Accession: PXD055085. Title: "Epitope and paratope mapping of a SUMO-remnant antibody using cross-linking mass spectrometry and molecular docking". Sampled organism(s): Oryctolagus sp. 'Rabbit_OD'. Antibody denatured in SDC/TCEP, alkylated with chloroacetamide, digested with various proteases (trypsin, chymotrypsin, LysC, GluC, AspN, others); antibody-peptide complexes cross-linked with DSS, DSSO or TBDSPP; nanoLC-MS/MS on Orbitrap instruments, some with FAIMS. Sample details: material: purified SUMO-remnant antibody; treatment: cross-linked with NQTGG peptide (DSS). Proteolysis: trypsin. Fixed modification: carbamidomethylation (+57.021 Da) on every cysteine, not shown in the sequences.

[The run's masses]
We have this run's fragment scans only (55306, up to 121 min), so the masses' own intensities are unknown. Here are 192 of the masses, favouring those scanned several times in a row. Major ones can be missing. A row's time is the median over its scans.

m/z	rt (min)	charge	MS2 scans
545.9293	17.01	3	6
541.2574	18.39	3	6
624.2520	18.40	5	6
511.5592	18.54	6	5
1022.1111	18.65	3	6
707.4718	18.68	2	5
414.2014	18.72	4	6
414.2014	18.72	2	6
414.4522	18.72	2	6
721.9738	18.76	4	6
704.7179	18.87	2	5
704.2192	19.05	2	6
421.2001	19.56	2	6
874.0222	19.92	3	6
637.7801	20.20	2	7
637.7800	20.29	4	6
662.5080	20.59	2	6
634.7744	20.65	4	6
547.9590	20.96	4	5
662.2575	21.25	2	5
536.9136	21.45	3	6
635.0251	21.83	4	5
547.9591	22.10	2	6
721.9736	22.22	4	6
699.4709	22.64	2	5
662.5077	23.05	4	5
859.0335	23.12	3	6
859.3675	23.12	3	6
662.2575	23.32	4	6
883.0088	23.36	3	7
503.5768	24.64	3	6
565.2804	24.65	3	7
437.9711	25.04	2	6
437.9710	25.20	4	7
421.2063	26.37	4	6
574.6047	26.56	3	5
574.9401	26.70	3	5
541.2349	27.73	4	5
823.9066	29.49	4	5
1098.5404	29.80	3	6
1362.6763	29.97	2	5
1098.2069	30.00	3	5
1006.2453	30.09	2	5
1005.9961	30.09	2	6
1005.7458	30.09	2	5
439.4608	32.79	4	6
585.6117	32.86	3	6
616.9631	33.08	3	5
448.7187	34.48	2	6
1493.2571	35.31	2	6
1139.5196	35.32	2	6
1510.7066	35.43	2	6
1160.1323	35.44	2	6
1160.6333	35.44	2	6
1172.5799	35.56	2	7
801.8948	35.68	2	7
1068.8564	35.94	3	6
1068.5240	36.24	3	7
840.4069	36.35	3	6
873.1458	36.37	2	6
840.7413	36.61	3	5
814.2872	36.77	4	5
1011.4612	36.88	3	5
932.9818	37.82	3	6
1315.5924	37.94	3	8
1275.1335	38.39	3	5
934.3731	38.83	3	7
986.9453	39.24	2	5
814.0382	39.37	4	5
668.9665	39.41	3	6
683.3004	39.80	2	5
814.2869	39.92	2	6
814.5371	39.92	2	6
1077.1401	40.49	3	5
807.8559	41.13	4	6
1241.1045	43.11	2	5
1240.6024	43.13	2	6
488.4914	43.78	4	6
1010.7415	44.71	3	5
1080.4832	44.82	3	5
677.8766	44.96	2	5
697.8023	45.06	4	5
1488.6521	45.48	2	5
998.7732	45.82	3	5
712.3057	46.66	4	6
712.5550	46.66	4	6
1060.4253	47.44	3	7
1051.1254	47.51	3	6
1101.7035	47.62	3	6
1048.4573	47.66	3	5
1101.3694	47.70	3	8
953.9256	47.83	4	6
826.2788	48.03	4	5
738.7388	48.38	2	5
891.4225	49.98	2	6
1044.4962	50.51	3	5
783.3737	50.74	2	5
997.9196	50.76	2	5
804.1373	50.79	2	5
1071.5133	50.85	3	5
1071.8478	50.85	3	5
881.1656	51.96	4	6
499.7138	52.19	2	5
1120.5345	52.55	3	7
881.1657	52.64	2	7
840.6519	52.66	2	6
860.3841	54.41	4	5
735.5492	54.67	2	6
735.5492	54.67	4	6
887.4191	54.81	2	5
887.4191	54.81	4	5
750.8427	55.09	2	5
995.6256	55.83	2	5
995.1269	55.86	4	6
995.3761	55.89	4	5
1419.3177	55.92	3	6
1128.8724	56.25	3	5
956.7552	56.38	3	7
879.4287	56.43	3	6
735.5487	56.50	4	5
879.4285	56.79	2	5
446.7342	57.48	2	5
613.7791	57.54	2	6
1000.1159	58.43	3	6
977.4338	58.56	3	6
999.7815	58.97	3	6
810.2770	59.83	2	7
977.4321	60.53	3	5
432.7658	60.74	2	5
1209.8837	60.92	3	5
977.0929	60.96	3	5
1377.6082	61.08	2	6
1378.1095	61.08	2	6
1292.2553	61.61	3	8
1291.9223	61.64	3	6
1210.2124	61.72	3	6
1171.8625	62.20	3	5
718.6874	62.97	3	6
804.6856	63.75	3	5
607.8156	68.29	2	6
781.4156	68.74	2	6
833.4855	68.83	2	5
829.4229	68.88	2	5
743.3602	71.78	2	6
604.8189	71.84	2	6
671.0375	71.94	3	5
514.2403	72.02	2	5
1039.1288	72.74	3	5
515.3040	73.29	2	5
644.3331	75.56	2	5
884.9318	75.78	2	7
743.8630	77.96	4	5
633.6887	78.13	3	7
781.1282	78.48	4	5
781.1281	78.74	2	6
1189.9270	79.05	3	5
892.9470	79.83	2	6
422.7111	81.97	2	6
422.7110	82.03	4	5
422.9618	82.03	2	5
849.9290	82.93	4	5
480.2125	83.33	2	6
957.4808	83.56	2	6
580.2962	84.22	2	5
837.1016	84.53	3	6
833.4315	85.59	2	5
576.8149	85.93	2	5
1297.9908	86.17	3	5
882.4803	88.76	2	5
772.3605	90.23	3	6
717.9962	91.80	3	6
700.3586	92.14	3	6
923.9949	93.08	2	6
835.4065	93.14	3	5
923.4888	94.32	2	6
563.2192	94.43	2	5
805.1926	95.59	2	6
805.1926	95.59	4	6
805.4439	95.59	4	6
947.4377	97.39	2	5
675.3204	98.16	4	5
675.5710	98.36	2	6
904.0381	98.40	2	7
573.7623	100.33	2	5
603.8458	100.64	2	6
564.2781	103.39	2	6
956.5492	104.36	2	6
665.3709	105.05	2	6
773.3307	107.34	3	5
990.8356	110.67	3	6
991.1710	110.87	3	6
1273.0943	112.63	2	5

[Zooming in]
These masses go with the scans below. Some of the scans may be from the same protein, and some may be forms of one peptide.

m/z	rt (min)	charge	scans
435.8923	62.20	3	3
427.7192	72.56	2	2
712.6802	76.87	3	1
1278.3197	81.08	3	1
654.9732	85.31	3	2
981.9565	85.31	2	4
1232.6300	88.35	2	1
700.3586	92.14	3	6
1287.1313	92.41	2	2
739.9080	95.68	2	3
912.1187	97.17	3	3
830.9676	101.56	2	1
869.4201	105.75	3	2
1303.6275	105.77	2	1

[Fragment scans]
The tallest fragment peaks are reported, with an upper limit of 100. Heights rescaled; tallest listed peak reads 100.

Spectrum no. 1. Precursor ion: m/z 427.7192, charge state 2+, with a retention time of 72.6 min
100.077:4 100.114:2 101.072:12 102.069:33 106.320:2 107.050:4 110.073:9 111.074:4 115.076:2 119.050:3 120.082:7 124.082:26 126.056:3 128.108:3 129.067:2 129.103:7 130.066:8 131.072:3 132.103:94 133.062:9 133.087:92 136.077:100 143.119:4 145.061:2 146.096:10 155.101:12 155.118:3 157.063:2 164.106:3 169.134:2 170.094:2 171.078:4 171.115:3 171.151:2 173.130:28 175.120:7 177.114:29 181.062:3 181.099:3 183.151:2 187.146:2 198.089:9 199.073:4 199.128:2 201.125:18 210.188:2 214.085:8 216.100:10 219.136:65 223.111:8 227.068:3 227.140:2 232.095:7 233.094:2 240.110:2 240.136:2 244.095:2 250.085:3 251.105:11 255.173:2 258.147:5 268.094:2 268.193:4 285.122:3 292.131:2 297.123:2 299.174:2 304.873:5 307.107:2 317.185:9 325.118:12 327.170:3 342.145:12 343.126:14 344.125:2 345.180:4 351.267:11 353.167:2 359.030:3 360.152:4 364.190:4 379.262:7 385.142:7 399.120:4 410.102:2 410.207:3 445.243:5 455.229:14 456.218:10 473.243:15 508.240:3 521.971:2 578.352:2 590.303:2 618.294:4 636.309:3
Peptide call: QSSGLYSL
How sure: 0.98
Peak identities: imm(Y) (136.077), y1 (132.103), y2 (219.136), y2-H2O (201.125), b5 (473.243), b5-H2O (455.229), b4-NH3 (343.126), b4-H2O (342.145), a1 (101.072), int(YS) (251.105), b2 (216.100), b5-NH3 (456.218), b2-H2O (198.089), int(YS-CO) (223.111), int(SSG-H2O) (214.085), int(SSG) (232.095), a5 (445.243), int(SGL) (258.147), b2-NH3 (199.073), int(SSGL) (345.180), b6-H2O (618.294), int(GL-CO) (143.119), y3-H2O (364.190), b4 (360.152), b3-H2O (285.122), b6 (636.309), int(GL) (171.115), int(SGL-H2O) (240.136), int(SG) (145.061), int(YS-H2O) (233.094)

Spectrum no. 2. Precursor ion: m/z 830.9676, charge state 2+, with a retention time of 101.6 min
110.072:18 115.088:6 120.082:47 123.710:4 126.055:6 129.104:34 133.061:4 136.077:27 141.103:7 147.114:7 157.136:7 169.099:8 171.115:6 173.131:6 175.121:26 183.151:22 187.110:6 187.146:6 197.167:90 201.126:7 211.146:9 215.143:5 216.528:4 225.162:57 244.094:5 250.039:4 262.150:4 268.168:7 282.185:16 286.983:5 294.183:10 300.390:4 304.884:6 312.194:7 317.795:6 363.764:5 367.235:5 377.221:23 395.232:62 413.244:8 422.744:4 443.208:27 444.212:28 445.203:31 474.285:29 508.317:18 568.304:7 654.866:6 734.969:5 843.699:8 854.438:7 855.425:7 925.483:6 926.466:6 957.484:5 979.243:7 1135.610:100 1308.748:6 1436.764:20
Peptide call: [+26.0157]-VVSTLPIAHQDWLR
How sure: 0.80
Peak identities: y9 (1135.610), a2 (197.167), b4-H2O (395.232), b2 (225.162), y3 (474.285), y1 (175.121), int(LP-CO) (183.151), y12 (1436.764), b5-H2O (508.317), imm(H) (110.072), int(PIA) (282.185), b3-H2O (294.183), int(LP) (211.146), b4 (413.244), int(VS-H2O) (169.099), y6 (854.438), y9^2 (568.304), b3 (312.194), int(VS) (187.110), y7 (925.483), int(TL-CO) (187.146), int(QD) (244.094), int(TL) (215.143)

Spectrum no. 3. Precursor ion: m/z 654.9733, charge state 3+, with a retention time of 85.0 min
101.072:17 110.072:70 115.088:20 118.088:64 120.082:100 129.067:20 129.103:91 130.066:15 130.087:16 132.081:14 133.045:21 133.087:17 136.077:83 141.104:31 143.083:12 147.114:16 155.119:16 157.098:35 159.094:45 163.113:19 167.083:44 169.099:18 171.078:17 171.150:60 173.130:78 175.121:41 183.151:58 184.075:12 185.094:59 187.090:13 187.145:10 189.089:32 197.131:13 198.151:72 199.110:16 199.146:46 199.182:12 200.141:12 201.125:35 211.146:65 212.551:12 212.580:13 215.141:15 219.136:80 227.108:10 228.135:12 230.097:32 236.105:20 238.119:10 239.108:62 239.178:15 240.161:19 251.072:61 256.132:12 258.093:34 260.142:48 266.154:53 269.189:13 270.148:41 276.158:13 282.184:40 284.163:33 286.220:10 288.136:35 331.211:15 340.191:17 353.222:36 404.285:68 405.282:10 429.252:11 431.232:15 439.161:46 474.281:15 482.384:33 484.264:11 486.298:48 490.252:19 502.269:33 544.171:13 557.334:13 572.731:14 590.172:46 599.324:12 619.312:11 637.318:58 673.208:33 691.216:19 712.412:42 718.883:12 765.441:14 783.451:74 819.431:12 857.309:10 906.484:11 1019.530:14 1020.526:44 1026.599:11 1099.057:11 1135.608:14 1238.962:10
Peptide call: APSVFPLAPCCGDTPSSTV
How sure: 0.99
Peak identities: imm(F) (120.082), y2 (219.136), b8 (783.451), y1 (118.088), b7 (712.412), y2-H2O (201.125), b5 (502.269), a2 (141.104), imm(C(cam)) (133.045), y5 (490.252), b2 (169.099), b8-H2O (765.441), b3 (256.132), a3 (228.135), b6 (599.324), b5-H2O (484.264), b3-H2O (238.119)

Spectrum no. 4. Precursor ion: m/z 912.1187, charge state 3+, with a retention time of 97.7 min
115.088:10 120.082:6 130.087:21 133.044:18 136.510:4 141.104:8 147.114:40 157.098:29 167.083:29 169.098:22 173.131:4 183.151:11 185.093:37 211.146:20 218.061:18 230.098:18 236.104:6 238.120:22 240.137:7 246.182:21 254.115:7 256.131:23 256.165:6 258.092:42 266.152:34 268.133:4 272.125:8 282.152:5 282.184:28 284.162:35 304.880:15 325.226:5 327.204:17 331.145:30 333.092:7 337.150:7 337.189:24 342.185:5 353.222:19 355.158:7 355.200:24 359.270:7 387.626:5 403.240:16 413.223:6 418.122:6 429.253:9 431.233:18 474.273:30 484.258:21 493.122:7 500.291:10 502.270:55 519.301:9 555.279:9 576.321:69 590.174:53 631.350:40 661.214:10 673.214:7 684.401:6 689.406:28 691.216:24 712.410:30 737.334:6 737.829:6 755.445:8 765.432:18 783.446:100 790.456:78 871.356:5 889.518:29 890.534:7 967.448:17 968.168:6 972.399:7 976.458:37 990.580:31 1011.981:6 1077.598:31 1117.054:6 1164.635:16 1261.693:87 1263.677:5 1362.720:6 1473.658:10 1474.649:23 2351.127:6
Relative to scan 3, the neutral mass is about 771.44 Da heavier. Recurring here: scan 3's b2, b3, b5, b7 and b8. Shifted by that mass: that scan's y1 to 889.518 (y8 here), y2 to 990.580 (y9 here), y5 to 1261.693 (y12 here).
Peptide call: APSVFPLAPCCGDTPSSTVTLGCLVK
How sure: 0.99
Peak identities: b8 (783.446), y12 (1261.693), y7 (790.456), y5 (576.321), b5 (502.270), int(PCCGD) (590.174), int(PC) (258.092), y1 (147.114), y12^2 (631.350), y18^2 (976.458), int(PS) (185.093), int(PSV) (284.162), int(PSV-H2O) (266.152), y9 (990.580), y10 (1077.598), b7 (712.410), int(LGC) (331.145), a5 (474.273), int(PS-H2O) (167.083), int(PS-CO) (157.098), y8 (889.518), int(PLA) (282.184), y6 (689.406), b4-H2O (337.189), b4 (355.200), b3 (256.131), b3-H2O (238.120), b2 (169.098), b5-H2O (484.258), y1-NH3 (130.087), y2 (246.182), int(PL) (211.146), b8-H2O (765.432), int(PC-CO) (230.098), int(CG) (218.061), imm(C(cam)) (133.044), int(PSVF) (431.233), a4 (327.204), y18-H2O^2 (967.448), y11 (1164.635), int(PL-CO) (183.151), b14 (1473.658), y4 (519.301), int(FPLA) (429.253), a2 (141.104), int(PSS) (272.125), int(PSS-H2O) (254.115), int(CGD) (333.092), y3 (359.270), int(CCGD) (493.122), y21^2 (1117.054), y19^2 (1011.981), int(PCC) (418.122), imm(F) (120.082)

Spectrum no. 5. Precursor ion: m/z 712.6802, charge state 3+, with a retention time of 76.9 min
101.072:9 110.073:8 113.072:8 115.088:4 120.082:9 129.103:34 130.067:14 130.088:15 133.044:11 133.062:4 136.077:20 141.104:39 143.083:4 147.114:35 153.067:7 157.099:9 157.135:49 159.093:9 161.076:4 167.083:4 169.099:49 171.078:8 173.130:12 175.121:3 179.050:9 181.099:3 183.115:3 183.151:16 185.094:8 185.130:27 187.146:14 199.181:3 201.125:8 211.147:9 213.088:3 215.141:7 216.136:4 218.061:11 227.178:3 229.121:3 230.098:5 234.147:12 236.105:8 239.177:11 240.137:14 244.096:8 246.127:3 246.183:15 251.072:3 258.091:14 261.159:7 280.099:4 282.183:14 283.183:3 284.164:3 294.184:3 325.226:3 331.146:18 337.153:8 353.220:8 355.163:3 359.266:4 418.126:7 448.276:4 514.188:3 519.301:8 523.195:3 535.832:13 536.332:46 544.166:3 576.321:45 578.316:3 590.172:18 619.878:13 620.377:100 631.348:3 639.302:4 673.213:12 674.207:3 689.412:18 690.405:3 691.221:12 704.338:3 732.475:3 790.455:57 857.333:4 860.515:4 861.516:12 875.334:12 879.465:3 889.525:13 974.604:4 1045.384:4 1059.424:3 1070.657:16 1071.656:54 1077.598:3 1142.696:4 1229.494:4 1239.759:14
Compared with scan 4, this peptide measures about 598.32 Da lighter. The peaks in common include scan 4's y3, y4, y5, y6, y7, y8, y10 and y12^2. Shifted by that mass: scan 4's b8 to 185.130 (b2 here), b14 to 875.334 (b8 here).
Peptide call: LAPCCGDTPSSTVTLGCLVK
How sure: 0.99
Peak identities: y7 (790.455), a2 (157.135), y5 (576.321), y1 (147.114), y1-H2O (129.103), b2 (185.130), int(LGC) (331.146), y6 (689.412), int(PCCGD) (590.172), y1-NH3 (130.088), y2 (246.183), b3 (282.183), y8 (889.525), b8 (875.334), int(PCCGDT) (691.221), imm(C(cam)) (133.044), y4 (519.301), int(PCC) (418.126), b12-H2O (1229.494), y3 (359.266), b8-H2O (857.333), b10 (1059.424), y10 (1077.598), y12^2 (631.348)

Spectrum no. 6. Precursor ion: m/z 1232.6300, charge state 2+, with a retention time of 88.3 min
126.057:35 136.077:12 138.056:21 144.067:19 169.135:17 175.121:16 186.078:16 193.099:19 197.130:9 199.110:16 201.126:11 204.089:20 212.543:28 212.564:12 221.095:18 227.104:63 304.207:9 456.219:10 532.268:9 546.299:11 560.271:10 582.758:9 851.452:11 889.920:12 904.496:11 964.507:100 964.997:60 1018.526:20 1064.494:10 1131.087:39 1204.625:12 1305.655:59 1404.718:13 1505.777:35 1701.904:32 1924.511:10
Peptide call: GYLPEPVTVTWNSGTLTNGVR and O-linked sugar of composition HexNAc1 (+203.079 Da), position not fixed by the fragments
How sure: 0.90
Peak identities: y18^2 (964.507), int(PE) (227.104), y12 (1305.655), Y0^2 (1131.087), y14 (1505.777), y16 (1701.904), HexNAc fragment (138.056), y10 (1018.526), HexNAc (204.089), HexNAc fragment (144.067), a2 (193.099), b2 (221.095), int(PV-CO) (169.135), HexNAc-H2O (186.078), y1 (175.121), int(PE-CO) (199.110), y13 (1404.718), y11 (1204.625), imm(Y) (136.077), int(VT) (201.126), y5 (546.299), y9 (904.496), y16^2 (851.452), b5 (560.271), int(PV) (197.130)

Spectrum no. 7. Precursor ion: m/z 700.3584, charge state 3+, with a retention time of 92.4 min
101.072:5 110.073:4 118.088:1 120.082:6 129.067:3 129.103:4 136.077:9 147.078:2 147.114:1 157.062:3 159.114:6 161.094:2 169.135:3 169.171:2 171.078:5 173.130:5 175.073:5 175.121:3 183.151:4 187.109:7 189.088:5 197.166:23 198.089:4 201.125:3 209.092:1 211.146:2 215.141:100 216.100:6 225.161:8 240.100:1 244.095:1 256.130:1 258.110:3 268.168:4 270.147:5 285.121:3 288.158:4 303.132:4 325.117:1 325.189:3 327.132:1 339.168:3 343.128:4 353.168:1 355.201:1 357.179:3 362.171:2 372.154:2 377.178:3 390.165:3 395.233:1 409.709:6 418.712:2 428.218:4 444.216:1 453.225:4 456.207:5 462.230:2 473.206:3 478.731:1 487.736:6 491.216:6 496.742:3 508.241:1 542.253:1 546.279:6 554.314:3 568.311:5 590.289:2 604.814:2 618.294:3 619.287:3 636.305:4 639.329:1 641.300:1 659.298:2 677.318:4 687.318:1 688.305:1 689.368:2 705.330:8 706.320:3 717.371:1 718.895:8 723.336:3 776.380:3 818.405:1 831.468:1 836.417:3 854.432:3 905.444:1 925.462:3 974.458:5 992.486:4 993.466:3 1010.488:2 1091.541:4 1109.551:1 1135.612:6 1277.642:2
Peptide call: QSSGLYSLSSVVSVTSSSQPV
How sure: 0.99
Peak identities: y2 (215.141), imm(Y) (136.077), b7-H2O (705.330), int(SV) (187.109), int(SV-CO) (159.114), b2 (216.100), int(TS) (189.088), int(SLS-H2O) (270.147), int(SL-CO) (173.130), a1 (101.072), int(SS) (175.073), int(TS-H2O) (171.078), int(SLS) (288.158), b10-H2O (992.486), b3 (303.132), b6 (636.305), b4-NH3 (343.128), b2-H2O (198.089), b11-H2O (1091.541), b7 (723.336), int(SL) (201.125), b8 (836.417), b10-NH3 (993.466), int(SSSQ) (390.165), int(SS-H2O) (157.062), y3-H2O (325.189), b3-H2O (285.121), b6-H2O (618.294), b10 (1010.488), int(TS-CO) (161.094), int(SS-CO) (147.078), b13-H2O (1277.642), y1 (118.088), b9-H2O (905.444), b11 (1109.551), b8-H2O (818.405)

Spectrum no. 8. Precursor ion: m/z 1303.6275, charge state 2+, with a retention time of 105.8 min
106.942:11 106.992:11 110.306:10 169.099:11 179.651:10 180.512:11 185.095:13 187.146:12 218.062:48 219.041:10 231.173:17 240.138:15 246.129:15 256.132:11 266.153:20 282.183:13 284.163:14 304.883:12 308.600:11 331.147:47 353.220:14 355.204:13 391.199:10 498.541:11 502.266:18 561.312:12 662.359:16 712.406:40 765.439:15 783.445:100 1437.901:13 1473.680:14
Against scan 4, the neutral mass is about 128.09 Da lighter. Recurring here: that scan's b2, b3, b4, b5, b7, b8 and b14. Moved by the same mass: that scan's y3 to 231.173 (y2 here), y4 to 391.199 (y3 here), y6 to 561.312 (y5 here), y7 to 662.359 (y6 here).
Peptide call: APSVFPLAPCCGDTPSSTVTLGCLV
How sure: 0.90
Peak identities: b8 (783.445), int(CG) (218.062), int(LGC) (331.147), b7 (712.406), int(PSV-H2O) (266.153), b5 (502.266), y2 (231.173), y6 (662.359), b8-H2O (765.439), b14 (1473.680), int(PSV) (284.163), int(PS) (185.095), int(PLA) (282.183), b4 (355.204), y5 (561.312), b2 (169.099), b3 (256.132), y3 (391.199)

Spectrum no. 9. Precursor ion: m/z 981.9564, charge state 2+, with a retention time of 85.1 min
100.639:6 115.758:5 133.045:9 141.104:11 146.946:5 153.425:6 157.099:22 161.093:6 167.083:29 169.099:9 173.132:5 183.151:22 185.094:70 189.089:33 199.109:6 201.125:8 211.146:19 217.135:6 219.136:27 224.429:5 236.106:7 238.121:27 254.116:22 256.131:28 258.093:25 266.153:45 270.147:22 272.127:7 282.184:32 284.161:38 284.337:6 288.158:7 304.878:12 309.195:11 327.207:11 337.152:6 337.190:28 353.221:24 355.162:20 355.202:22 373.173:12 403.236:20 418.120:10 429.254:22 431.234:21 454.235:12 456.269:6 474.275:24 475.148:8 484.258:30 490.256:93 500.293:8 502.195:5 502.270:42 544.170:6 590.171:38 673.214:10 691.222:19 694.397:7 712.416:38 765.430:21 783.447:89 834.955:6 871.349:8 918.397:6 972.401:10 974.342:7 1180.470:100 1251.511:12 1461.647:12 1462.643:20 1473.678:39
Same neutral mass as scan 3, in a different charge state and at about the same time. Recurring here: that scan's b2, b3, b5, b7, b8, y2 and y5.
Peptide call: APSVFPLAPCCGDTPSSTV
How sure: 0.90
Peak identities: y11 (1180.470), y5 (490.256), b8 (783.447), int(PS) (185.094), int(PSV-H2O) (266.153), b5 (502.270), b14 (1473.678), int(PCCGD) (590.171), b7 (712.416), int(PSV) (284.161), int(ST) (189.089), int(PLA) (282.184), b5-H2O (484.258), int(PS-H2O) (167.083), b3 (256.131), b4-H2O (337.190), b3-H2O (238.121), y2 (219.136), int(PC) (258.093), a5 (474.275), int(PSS-H2O) (254.116), int(PL-CO) (183.151), int(PS-CO) (157.099), int(FPLA) (429.254), b4 (355.202), int(PSVF) (431.234), b8-H2O (765.430), y14 iso1 (1462.643), int(PCCGDT) (691.222), int(PL) (211.146), int(TPSS) (373.173), y12 (1251.511), y14 (1461.647), a4 (327.207), a2 (141.104), imm(C(cam)) (133.045), b2 (169.099), y2-H2O (201.125), int(PCCG) (475.148), b7-H2O (694.397), y3-H2O (288.158), int(PSS) (272.127), int(TP) (199.109), int(ST-CO) (161.093)

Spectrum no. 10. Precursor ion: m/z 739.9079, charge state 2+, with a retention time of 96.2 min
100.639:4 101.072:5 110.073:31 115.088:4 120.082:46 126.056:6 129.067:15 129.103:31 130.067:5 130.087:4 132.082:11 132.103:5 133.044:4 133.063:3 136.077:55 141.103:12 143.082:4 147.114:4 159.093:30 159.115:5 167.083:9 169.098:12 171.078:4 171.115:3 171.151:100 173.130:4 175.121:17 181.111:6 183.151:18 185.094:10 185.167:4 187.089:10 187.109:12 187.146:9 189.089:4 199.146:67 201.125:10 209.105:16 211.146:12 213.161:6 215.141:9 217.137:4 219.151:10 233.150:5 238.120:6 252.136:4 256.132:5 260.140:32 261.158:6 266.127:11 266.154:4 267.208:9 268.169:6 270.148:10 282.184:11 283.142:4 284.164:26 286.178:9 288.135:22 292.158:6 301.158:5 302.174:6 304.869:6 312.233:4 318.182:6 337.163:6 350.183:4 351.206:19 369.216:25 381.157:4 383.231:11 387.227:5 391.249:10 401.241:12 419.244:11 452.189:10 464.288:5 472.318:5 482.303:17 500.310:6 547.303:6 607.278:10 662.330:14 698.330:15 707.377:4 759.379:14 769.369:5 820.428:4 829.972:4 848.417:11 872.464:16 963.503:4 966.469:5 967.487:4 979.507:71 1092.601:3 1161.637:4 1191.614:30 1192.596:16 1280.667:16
Peptide call: VVSTLPIAHQDWL
How sure: 0.99
Peak identities: a2 (171.151), y8 (979.507), b2 (199.146), imm(H) (110.073), imm(W) (159.093), int(STL-H2O) (284.164), b4-H2O (369.216), b5-H2O (482.303), y11 (1280.667), y5 (698.330), int(PIAHQD) (662.330), int(VSTL) (401.241), int(PIA) (282.184), int(PIAH) (419.244), int(AHQD) (452.189), b3 (286.178), int(STL) (302.174), b5 (500.310), int(PIAHQ) (547.303), b3-H2O (268.169), y2 (318.182), int(AHQ) (337.163), y1 (132.103), b4 (387.227), a5 (472.318), imm(Q) (101.072), y6 (769.369), b11 (1161.637), int(HQD) (381.157), y9 (1092.601)

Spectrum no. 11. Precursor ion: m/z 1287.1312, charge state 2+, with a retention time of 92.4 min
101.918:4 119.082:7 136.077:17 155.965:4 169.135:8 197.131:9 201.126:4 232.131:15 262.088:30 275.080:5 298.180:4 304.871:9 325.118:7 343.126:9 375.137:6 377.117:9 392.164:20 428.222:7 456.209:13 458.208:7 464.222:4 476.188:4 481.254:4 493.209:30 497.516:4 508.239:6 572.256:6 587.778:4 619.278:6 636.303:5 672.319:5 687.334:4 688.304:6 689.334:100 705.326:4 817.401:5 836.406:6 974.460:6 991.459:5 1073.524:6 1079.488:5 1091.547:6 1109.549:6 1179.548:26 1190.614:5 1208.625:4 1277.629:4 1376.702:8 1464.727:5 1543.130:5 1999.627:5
Compared with scan 7, this peptide measures about 474.19 Da heavier. Recurring here: that scan's b6, b8 and b11. Shifted by that mass: scan 7's y2 to 689.334 (y6 here).
Peptide call: QSSGLYSLSSVVSVTSSSQPVTCNV
How sure: 0.90
Peak identities: y6 (689.334), int(TC) (262.088), y4 (493.209), y11 (1179.548), y3 (392.164), imm(Y) (136.077), y2 (232.131), b5-NH3 (456.209), b4-NH3 (343.126), int(PV) (197.131), b14-H2O (1376.702), int(PV-CO) (169.135), int(PVTC) (458.208), b6-NH3 (619.278), b8 (836.406), y3-NH3 (375.137), int(PVTCN) (572.256), b11-H2O (1091.547), b11 (1109.549), b12-H2O (1190.614), y9 (991.459), b6 (636.303), y6-NH3 (672.319), y14 (1464.727), y7 (817.401), b13-H2O (1277.629), y4-NH3 (476.188), int(PVT) (298.180), b12 (1208.625), int(SL) (201.126), b7-H2O (705.326)

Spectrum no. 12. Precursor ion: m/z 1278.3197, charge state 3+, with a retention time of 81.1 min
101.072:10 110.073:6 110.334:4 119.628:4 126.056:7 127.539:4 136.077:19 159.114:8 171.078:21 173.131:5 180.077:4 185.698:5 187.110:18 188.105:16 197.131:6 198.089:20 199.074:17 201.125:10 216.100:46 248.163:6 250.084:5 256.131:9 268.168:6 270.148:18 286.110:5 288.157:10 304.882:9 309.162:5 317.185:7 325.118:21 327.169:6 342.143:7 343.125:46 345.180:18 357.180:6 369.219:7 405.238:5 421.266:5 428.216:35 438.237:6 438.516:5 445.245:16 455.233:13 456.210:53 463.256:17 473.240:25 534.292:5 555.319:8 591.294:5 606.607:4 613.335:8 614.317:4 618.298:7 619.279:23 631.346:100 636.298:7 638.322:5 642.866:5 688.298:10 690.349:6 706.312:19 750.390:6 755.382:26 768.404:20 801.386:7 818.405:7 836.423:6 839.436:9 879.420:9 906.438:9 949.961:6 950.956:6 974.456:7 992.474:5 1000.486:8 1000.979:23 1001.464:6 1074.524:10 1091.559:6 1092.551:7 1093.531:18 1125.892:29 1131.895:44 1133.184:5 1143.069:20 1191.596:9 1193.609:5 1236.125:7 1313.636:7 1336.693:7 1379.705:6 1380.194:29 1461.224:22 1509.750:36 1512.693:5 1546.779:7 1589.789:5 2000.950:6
Peptide call: PSVRQSSGLYSLSSVVSVTSSSQPVTCNVAHPATNTK
How sure: 0.90
Peak identities: y6 (631.346), y14 (1509.750), y14^2 (755.382), y28^2 (1461.224), y22^2 (1143.069), y7 (768.404), imm(Y) (136.077), y21^2 (1093.531), int(PAT) (270.148), y3-NH3 (345.180), y4 (463.256), y4-H2O (445.245), int(SLS) (288.157), imm(Q) (101.072), y17^2 (906.438), y8 (839.436), y6-H2O (613.335), y19^2 (1000.486), y12 (1313.636), y24^2 (1236.125), y27^2 (1379.705), y2 (248.163), imm(H) (110.073), y7-H2O (750.390), y18^2 (949.961), y31^2 (1589.789), b6-NH3 (638.322), y5 (534.292), y6-NH3 (614.317)

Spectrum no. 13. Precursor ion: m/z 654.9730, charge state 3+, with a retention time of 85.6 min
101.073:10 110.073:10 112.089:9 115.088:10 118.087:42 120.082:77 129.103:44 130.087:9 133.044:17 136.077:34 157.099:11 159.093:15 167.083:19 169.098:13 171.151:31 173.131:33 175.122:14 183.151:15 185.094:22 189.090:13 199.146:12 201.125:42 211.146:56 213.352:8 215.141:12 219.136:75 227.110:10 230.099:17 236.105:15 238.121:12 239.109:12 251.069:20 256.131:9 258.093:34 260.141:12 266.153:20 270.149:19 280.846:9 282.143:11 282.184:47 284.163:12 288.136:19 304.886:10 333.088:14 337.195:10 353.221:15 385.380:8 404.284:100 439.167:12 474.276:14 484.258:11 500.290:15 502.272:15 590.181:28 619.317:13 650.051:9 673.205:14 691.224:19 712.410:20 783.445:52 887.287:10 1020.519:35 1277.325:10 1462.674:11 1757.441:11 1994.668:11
Same precursor as scan 3. Recurring here: that scan's b2, b3, b5, b7, b8, y1 and y2.
Peptide call: APSVFPLAPCCGDTPSSTV
How sure: 0.90
Peak identities: imm(F) (120.082), y2 (219.136), b8 (783.445), int(PLA) (282.184), y2-H2O (201.125), y1 (118.087), b7 (712.410), int(PSV-H2O) (266.153), int(PCCGDT) (691.224), imm(C(cam)) (133.044), b5 (502.272), a5 (474.276), int(CGD) (333.088), b2 (169.098), b3-H2O (238.121), int(PSV) (284.163), b5-H2O (484.258), b3 (256.131)

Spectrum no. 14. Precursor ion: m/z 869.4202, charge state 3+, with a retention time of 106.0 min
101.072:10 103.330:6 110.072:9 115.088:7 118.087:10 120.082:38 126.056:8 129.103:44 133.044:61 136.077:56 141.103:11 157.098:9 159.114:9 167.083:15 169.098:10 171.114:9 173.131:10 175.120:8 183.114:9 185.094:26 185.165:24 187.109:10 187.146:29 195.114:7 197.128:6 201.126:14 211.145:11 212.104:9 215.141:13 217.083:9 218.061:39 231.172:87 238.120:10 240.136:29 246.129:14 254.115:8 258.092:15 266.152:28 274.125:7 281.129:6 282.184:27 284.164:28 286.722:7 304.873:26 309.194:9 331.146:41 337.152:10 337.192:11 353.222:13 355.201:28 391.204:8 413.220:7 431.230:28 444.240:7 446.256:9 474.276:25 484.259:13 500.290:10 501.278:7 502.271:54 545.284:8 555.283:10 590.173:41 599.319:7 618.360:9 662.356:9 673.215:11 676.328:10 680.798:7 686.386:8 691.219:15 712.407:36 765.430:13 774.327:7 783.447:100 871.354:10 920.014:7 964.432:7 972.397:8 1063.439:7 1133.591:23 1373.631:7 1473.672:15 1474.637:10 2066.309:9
The same neutral mass as scan 8, at another charge and at about the same time. Shared peaks include that scan's b4, b5, b7, b8, b14, y2, y3 and y6.
Peptide call: APSVFPLAPCCGDTPSSTVTLGCLV
How sure: 0.90
Peak identities: b8 (783.447), y2 (231.172), imm(C(cam)) (133.044), b5 (502.271), int(PCCGD) (590.173), int(LGC) (331.146), imm(F) (120.082), b7 (712.407), int(PSVF) (431.230), int(PSV) (284.164), int(PSV-H2O) (266.152), b4 (355.201), int(PLA) (282.184), a5 (474.276), y11 (1133.591), b14 (1473.672), int(PCCGDT) (691.219), b8-H2O (765.430), b5-H2O (484.259), a2 (141.103), b4-H2O (337.192), y1 (118.087), b2 (169.098), b3-H2O (238.120), y6 (662.356), y3 (391.204), b6 (599.319)

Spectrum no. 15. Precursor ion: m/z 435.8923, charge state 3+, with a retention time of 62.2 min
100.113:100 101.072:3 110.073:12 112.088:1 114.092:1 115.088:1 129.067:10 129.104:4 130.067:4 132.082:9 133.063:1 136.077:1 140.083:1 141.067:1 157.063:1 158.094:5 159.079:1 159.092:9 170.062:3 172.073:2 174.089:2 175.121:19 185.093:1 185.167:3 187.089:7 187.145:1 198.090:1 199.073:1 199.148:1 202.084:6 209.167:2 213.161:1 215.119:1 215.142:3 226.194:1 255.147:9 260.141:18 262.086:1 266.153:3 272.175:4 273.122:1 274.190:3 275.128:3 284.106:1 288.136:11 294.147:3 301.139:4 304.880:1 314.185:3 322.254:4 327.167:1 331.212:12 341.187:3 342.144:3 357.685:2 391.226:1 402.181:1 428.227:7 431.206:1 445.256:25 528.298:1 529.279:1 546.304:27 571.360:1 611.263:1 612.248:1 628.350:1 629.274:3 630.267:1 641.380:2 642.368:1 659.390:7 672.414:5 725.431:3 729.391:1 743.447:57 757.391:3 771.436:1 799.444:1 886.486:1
Peptide call: TWNSGTLTNGVR
How sure: 0.99
Peak identities: y5 (546.304), y4 (445.256), y1 (175.121), a2 (260.141), y3 (331.212), b2 (288.136), imm(W) (159.092), y6 (659.390), y4-NH3 (428.227), y1-NH3 (158.094), b6-H2O (629.274), y2 (274.190), y3-NH3 (314.185), y6-H2O (641.380), imm(R-NH3) (112.088), b3 (402.181), y5-NH3 (529.279), y9-H2O (886.486), y6-NH3 (642.368), y8-H2O (799.444), y5-H2O (528.298), int(TNG) (273.122)

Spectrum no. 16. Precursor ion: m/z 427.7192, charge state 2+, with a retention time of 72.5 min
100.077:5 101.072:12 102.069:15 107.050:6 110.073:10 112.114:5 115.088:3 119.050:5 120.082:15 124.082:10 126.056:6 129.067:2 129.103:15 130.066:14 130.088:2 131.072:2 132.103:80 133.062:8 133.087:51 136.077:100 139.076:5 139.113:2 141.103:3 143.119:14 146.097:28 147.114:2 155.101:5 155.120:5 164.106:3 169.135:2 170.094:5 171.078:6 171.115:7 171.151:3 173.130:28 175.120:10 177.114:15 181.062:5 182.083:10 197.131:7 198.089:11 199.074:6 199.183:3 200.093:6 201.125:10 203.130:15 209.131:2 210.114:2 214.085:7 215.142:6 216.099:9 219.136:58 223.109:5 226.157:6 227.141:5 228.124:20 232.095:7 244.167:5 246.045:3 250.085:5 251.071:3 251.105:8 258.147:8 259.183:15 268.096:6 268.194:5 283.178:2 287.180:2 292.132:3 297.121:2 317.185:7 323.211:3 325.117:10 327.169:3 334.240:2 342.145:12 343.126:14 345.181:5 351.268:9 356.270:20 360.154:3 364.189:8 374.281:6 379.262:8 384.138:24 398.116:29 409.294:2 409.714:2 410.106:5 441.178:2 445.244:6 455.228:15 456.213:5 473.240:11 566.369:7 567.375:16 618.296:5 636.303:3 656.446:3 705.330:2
Same precursor as scan 1 and at about the same time. Recurring here: that scan's b2, b4, b5, b6, y1 and y2.
Peptide call: QSSGLYSL
How sure: 0.98
Peak identities: imm(Y) (136.077), y1 (132.103), y2 (219.136), b5-H2O (455.228), b4-NH3 (343.126), b4-H2O (342.145), a1 (101.072), b2-H2O (198.089), b5 (473.240), y2-H2O (201.125), b2 (216.099), int(SGL) (258.147), y3-H2O (364.189), int(SSG-H2O) (214.085), int(SSG) (232.095), b2-NH3 (199.074), a5 (445.244), b5-NH3 (456.213), int(SSGL) (345.181), b6-H2O (618.296), b4 (360.154), b6 (636.303), b7-H2O (705.330)

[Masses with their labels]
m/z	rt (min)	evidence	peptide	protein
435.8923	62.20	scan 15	TWNSGTLTNGVR	Ig gamma chain C region (P01870)
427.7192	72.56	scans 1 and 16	QSSGLYSL	Ig gamma chain C region (P01870)
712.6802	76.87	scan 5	LAPCCGDTPSSTVTLGCLVK	Ig gamma chain C region (P01870)
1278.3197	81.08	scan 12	PSVRQSSGLYSLSSVVSVTSSSQPVTCNVAHPATNTK	Ig gamma chain C region (P01870)
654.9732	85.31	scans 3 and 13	APSVFPLAPCCGDTPSSTV	Ig gamma chain C region (P01870)
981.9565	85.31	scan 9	APSVFPLAPCCGDTPSSTV	Ig gamma chain C region (P01870)
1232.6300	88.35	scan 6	GYLPEPVTVTWNSGTLTNGVR + O-linked sugar of composition HexNAc1 (+203.079 Da) (site open)	Ig gamma chain C region (P01870)
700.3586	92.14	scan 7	QSSGLYSLSSVVSVTSSSQPV	Ig gamma chain C region (P01870)
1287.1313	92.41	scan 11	QSSGLYSLSSVVSVTSSSQPVTCNV	Ig gamma chain C region (P01870)
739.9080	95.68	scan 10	VVSTLPIAHQDWL	a variant or close relative of Ig gamma chain C region (P01870)
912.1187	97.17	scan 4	APSVFPLAPCCGDTPSSTVTLGCLVK	Ig gamma chain C region (P01870)
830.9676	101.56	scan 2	[+26.0157]-VVSTLPIAHQDWLR (uncertain)	a variant or close relative of Ig gamma chain C region (P01870), if the peptide is right
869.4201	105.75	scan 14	APSVFPLAPCCGDTPSSTVTLGCLV	Ig gamma chain C region (P01870)
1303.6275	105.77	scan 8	APSVFPLAPCCGDTPSSTVTLGCLV	Ig gamma chain C region (P01870)

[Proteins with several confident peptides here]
- Scans 1, 3, 4, 5, 6, 7, 8, 9, 10, 11, 12, 13, 14, 15 and 16: 11 peptides of Ig gamma chain C region (P01870, Oryctolagus cuniculus) or of its close relatives. Scan 2 may belong here too.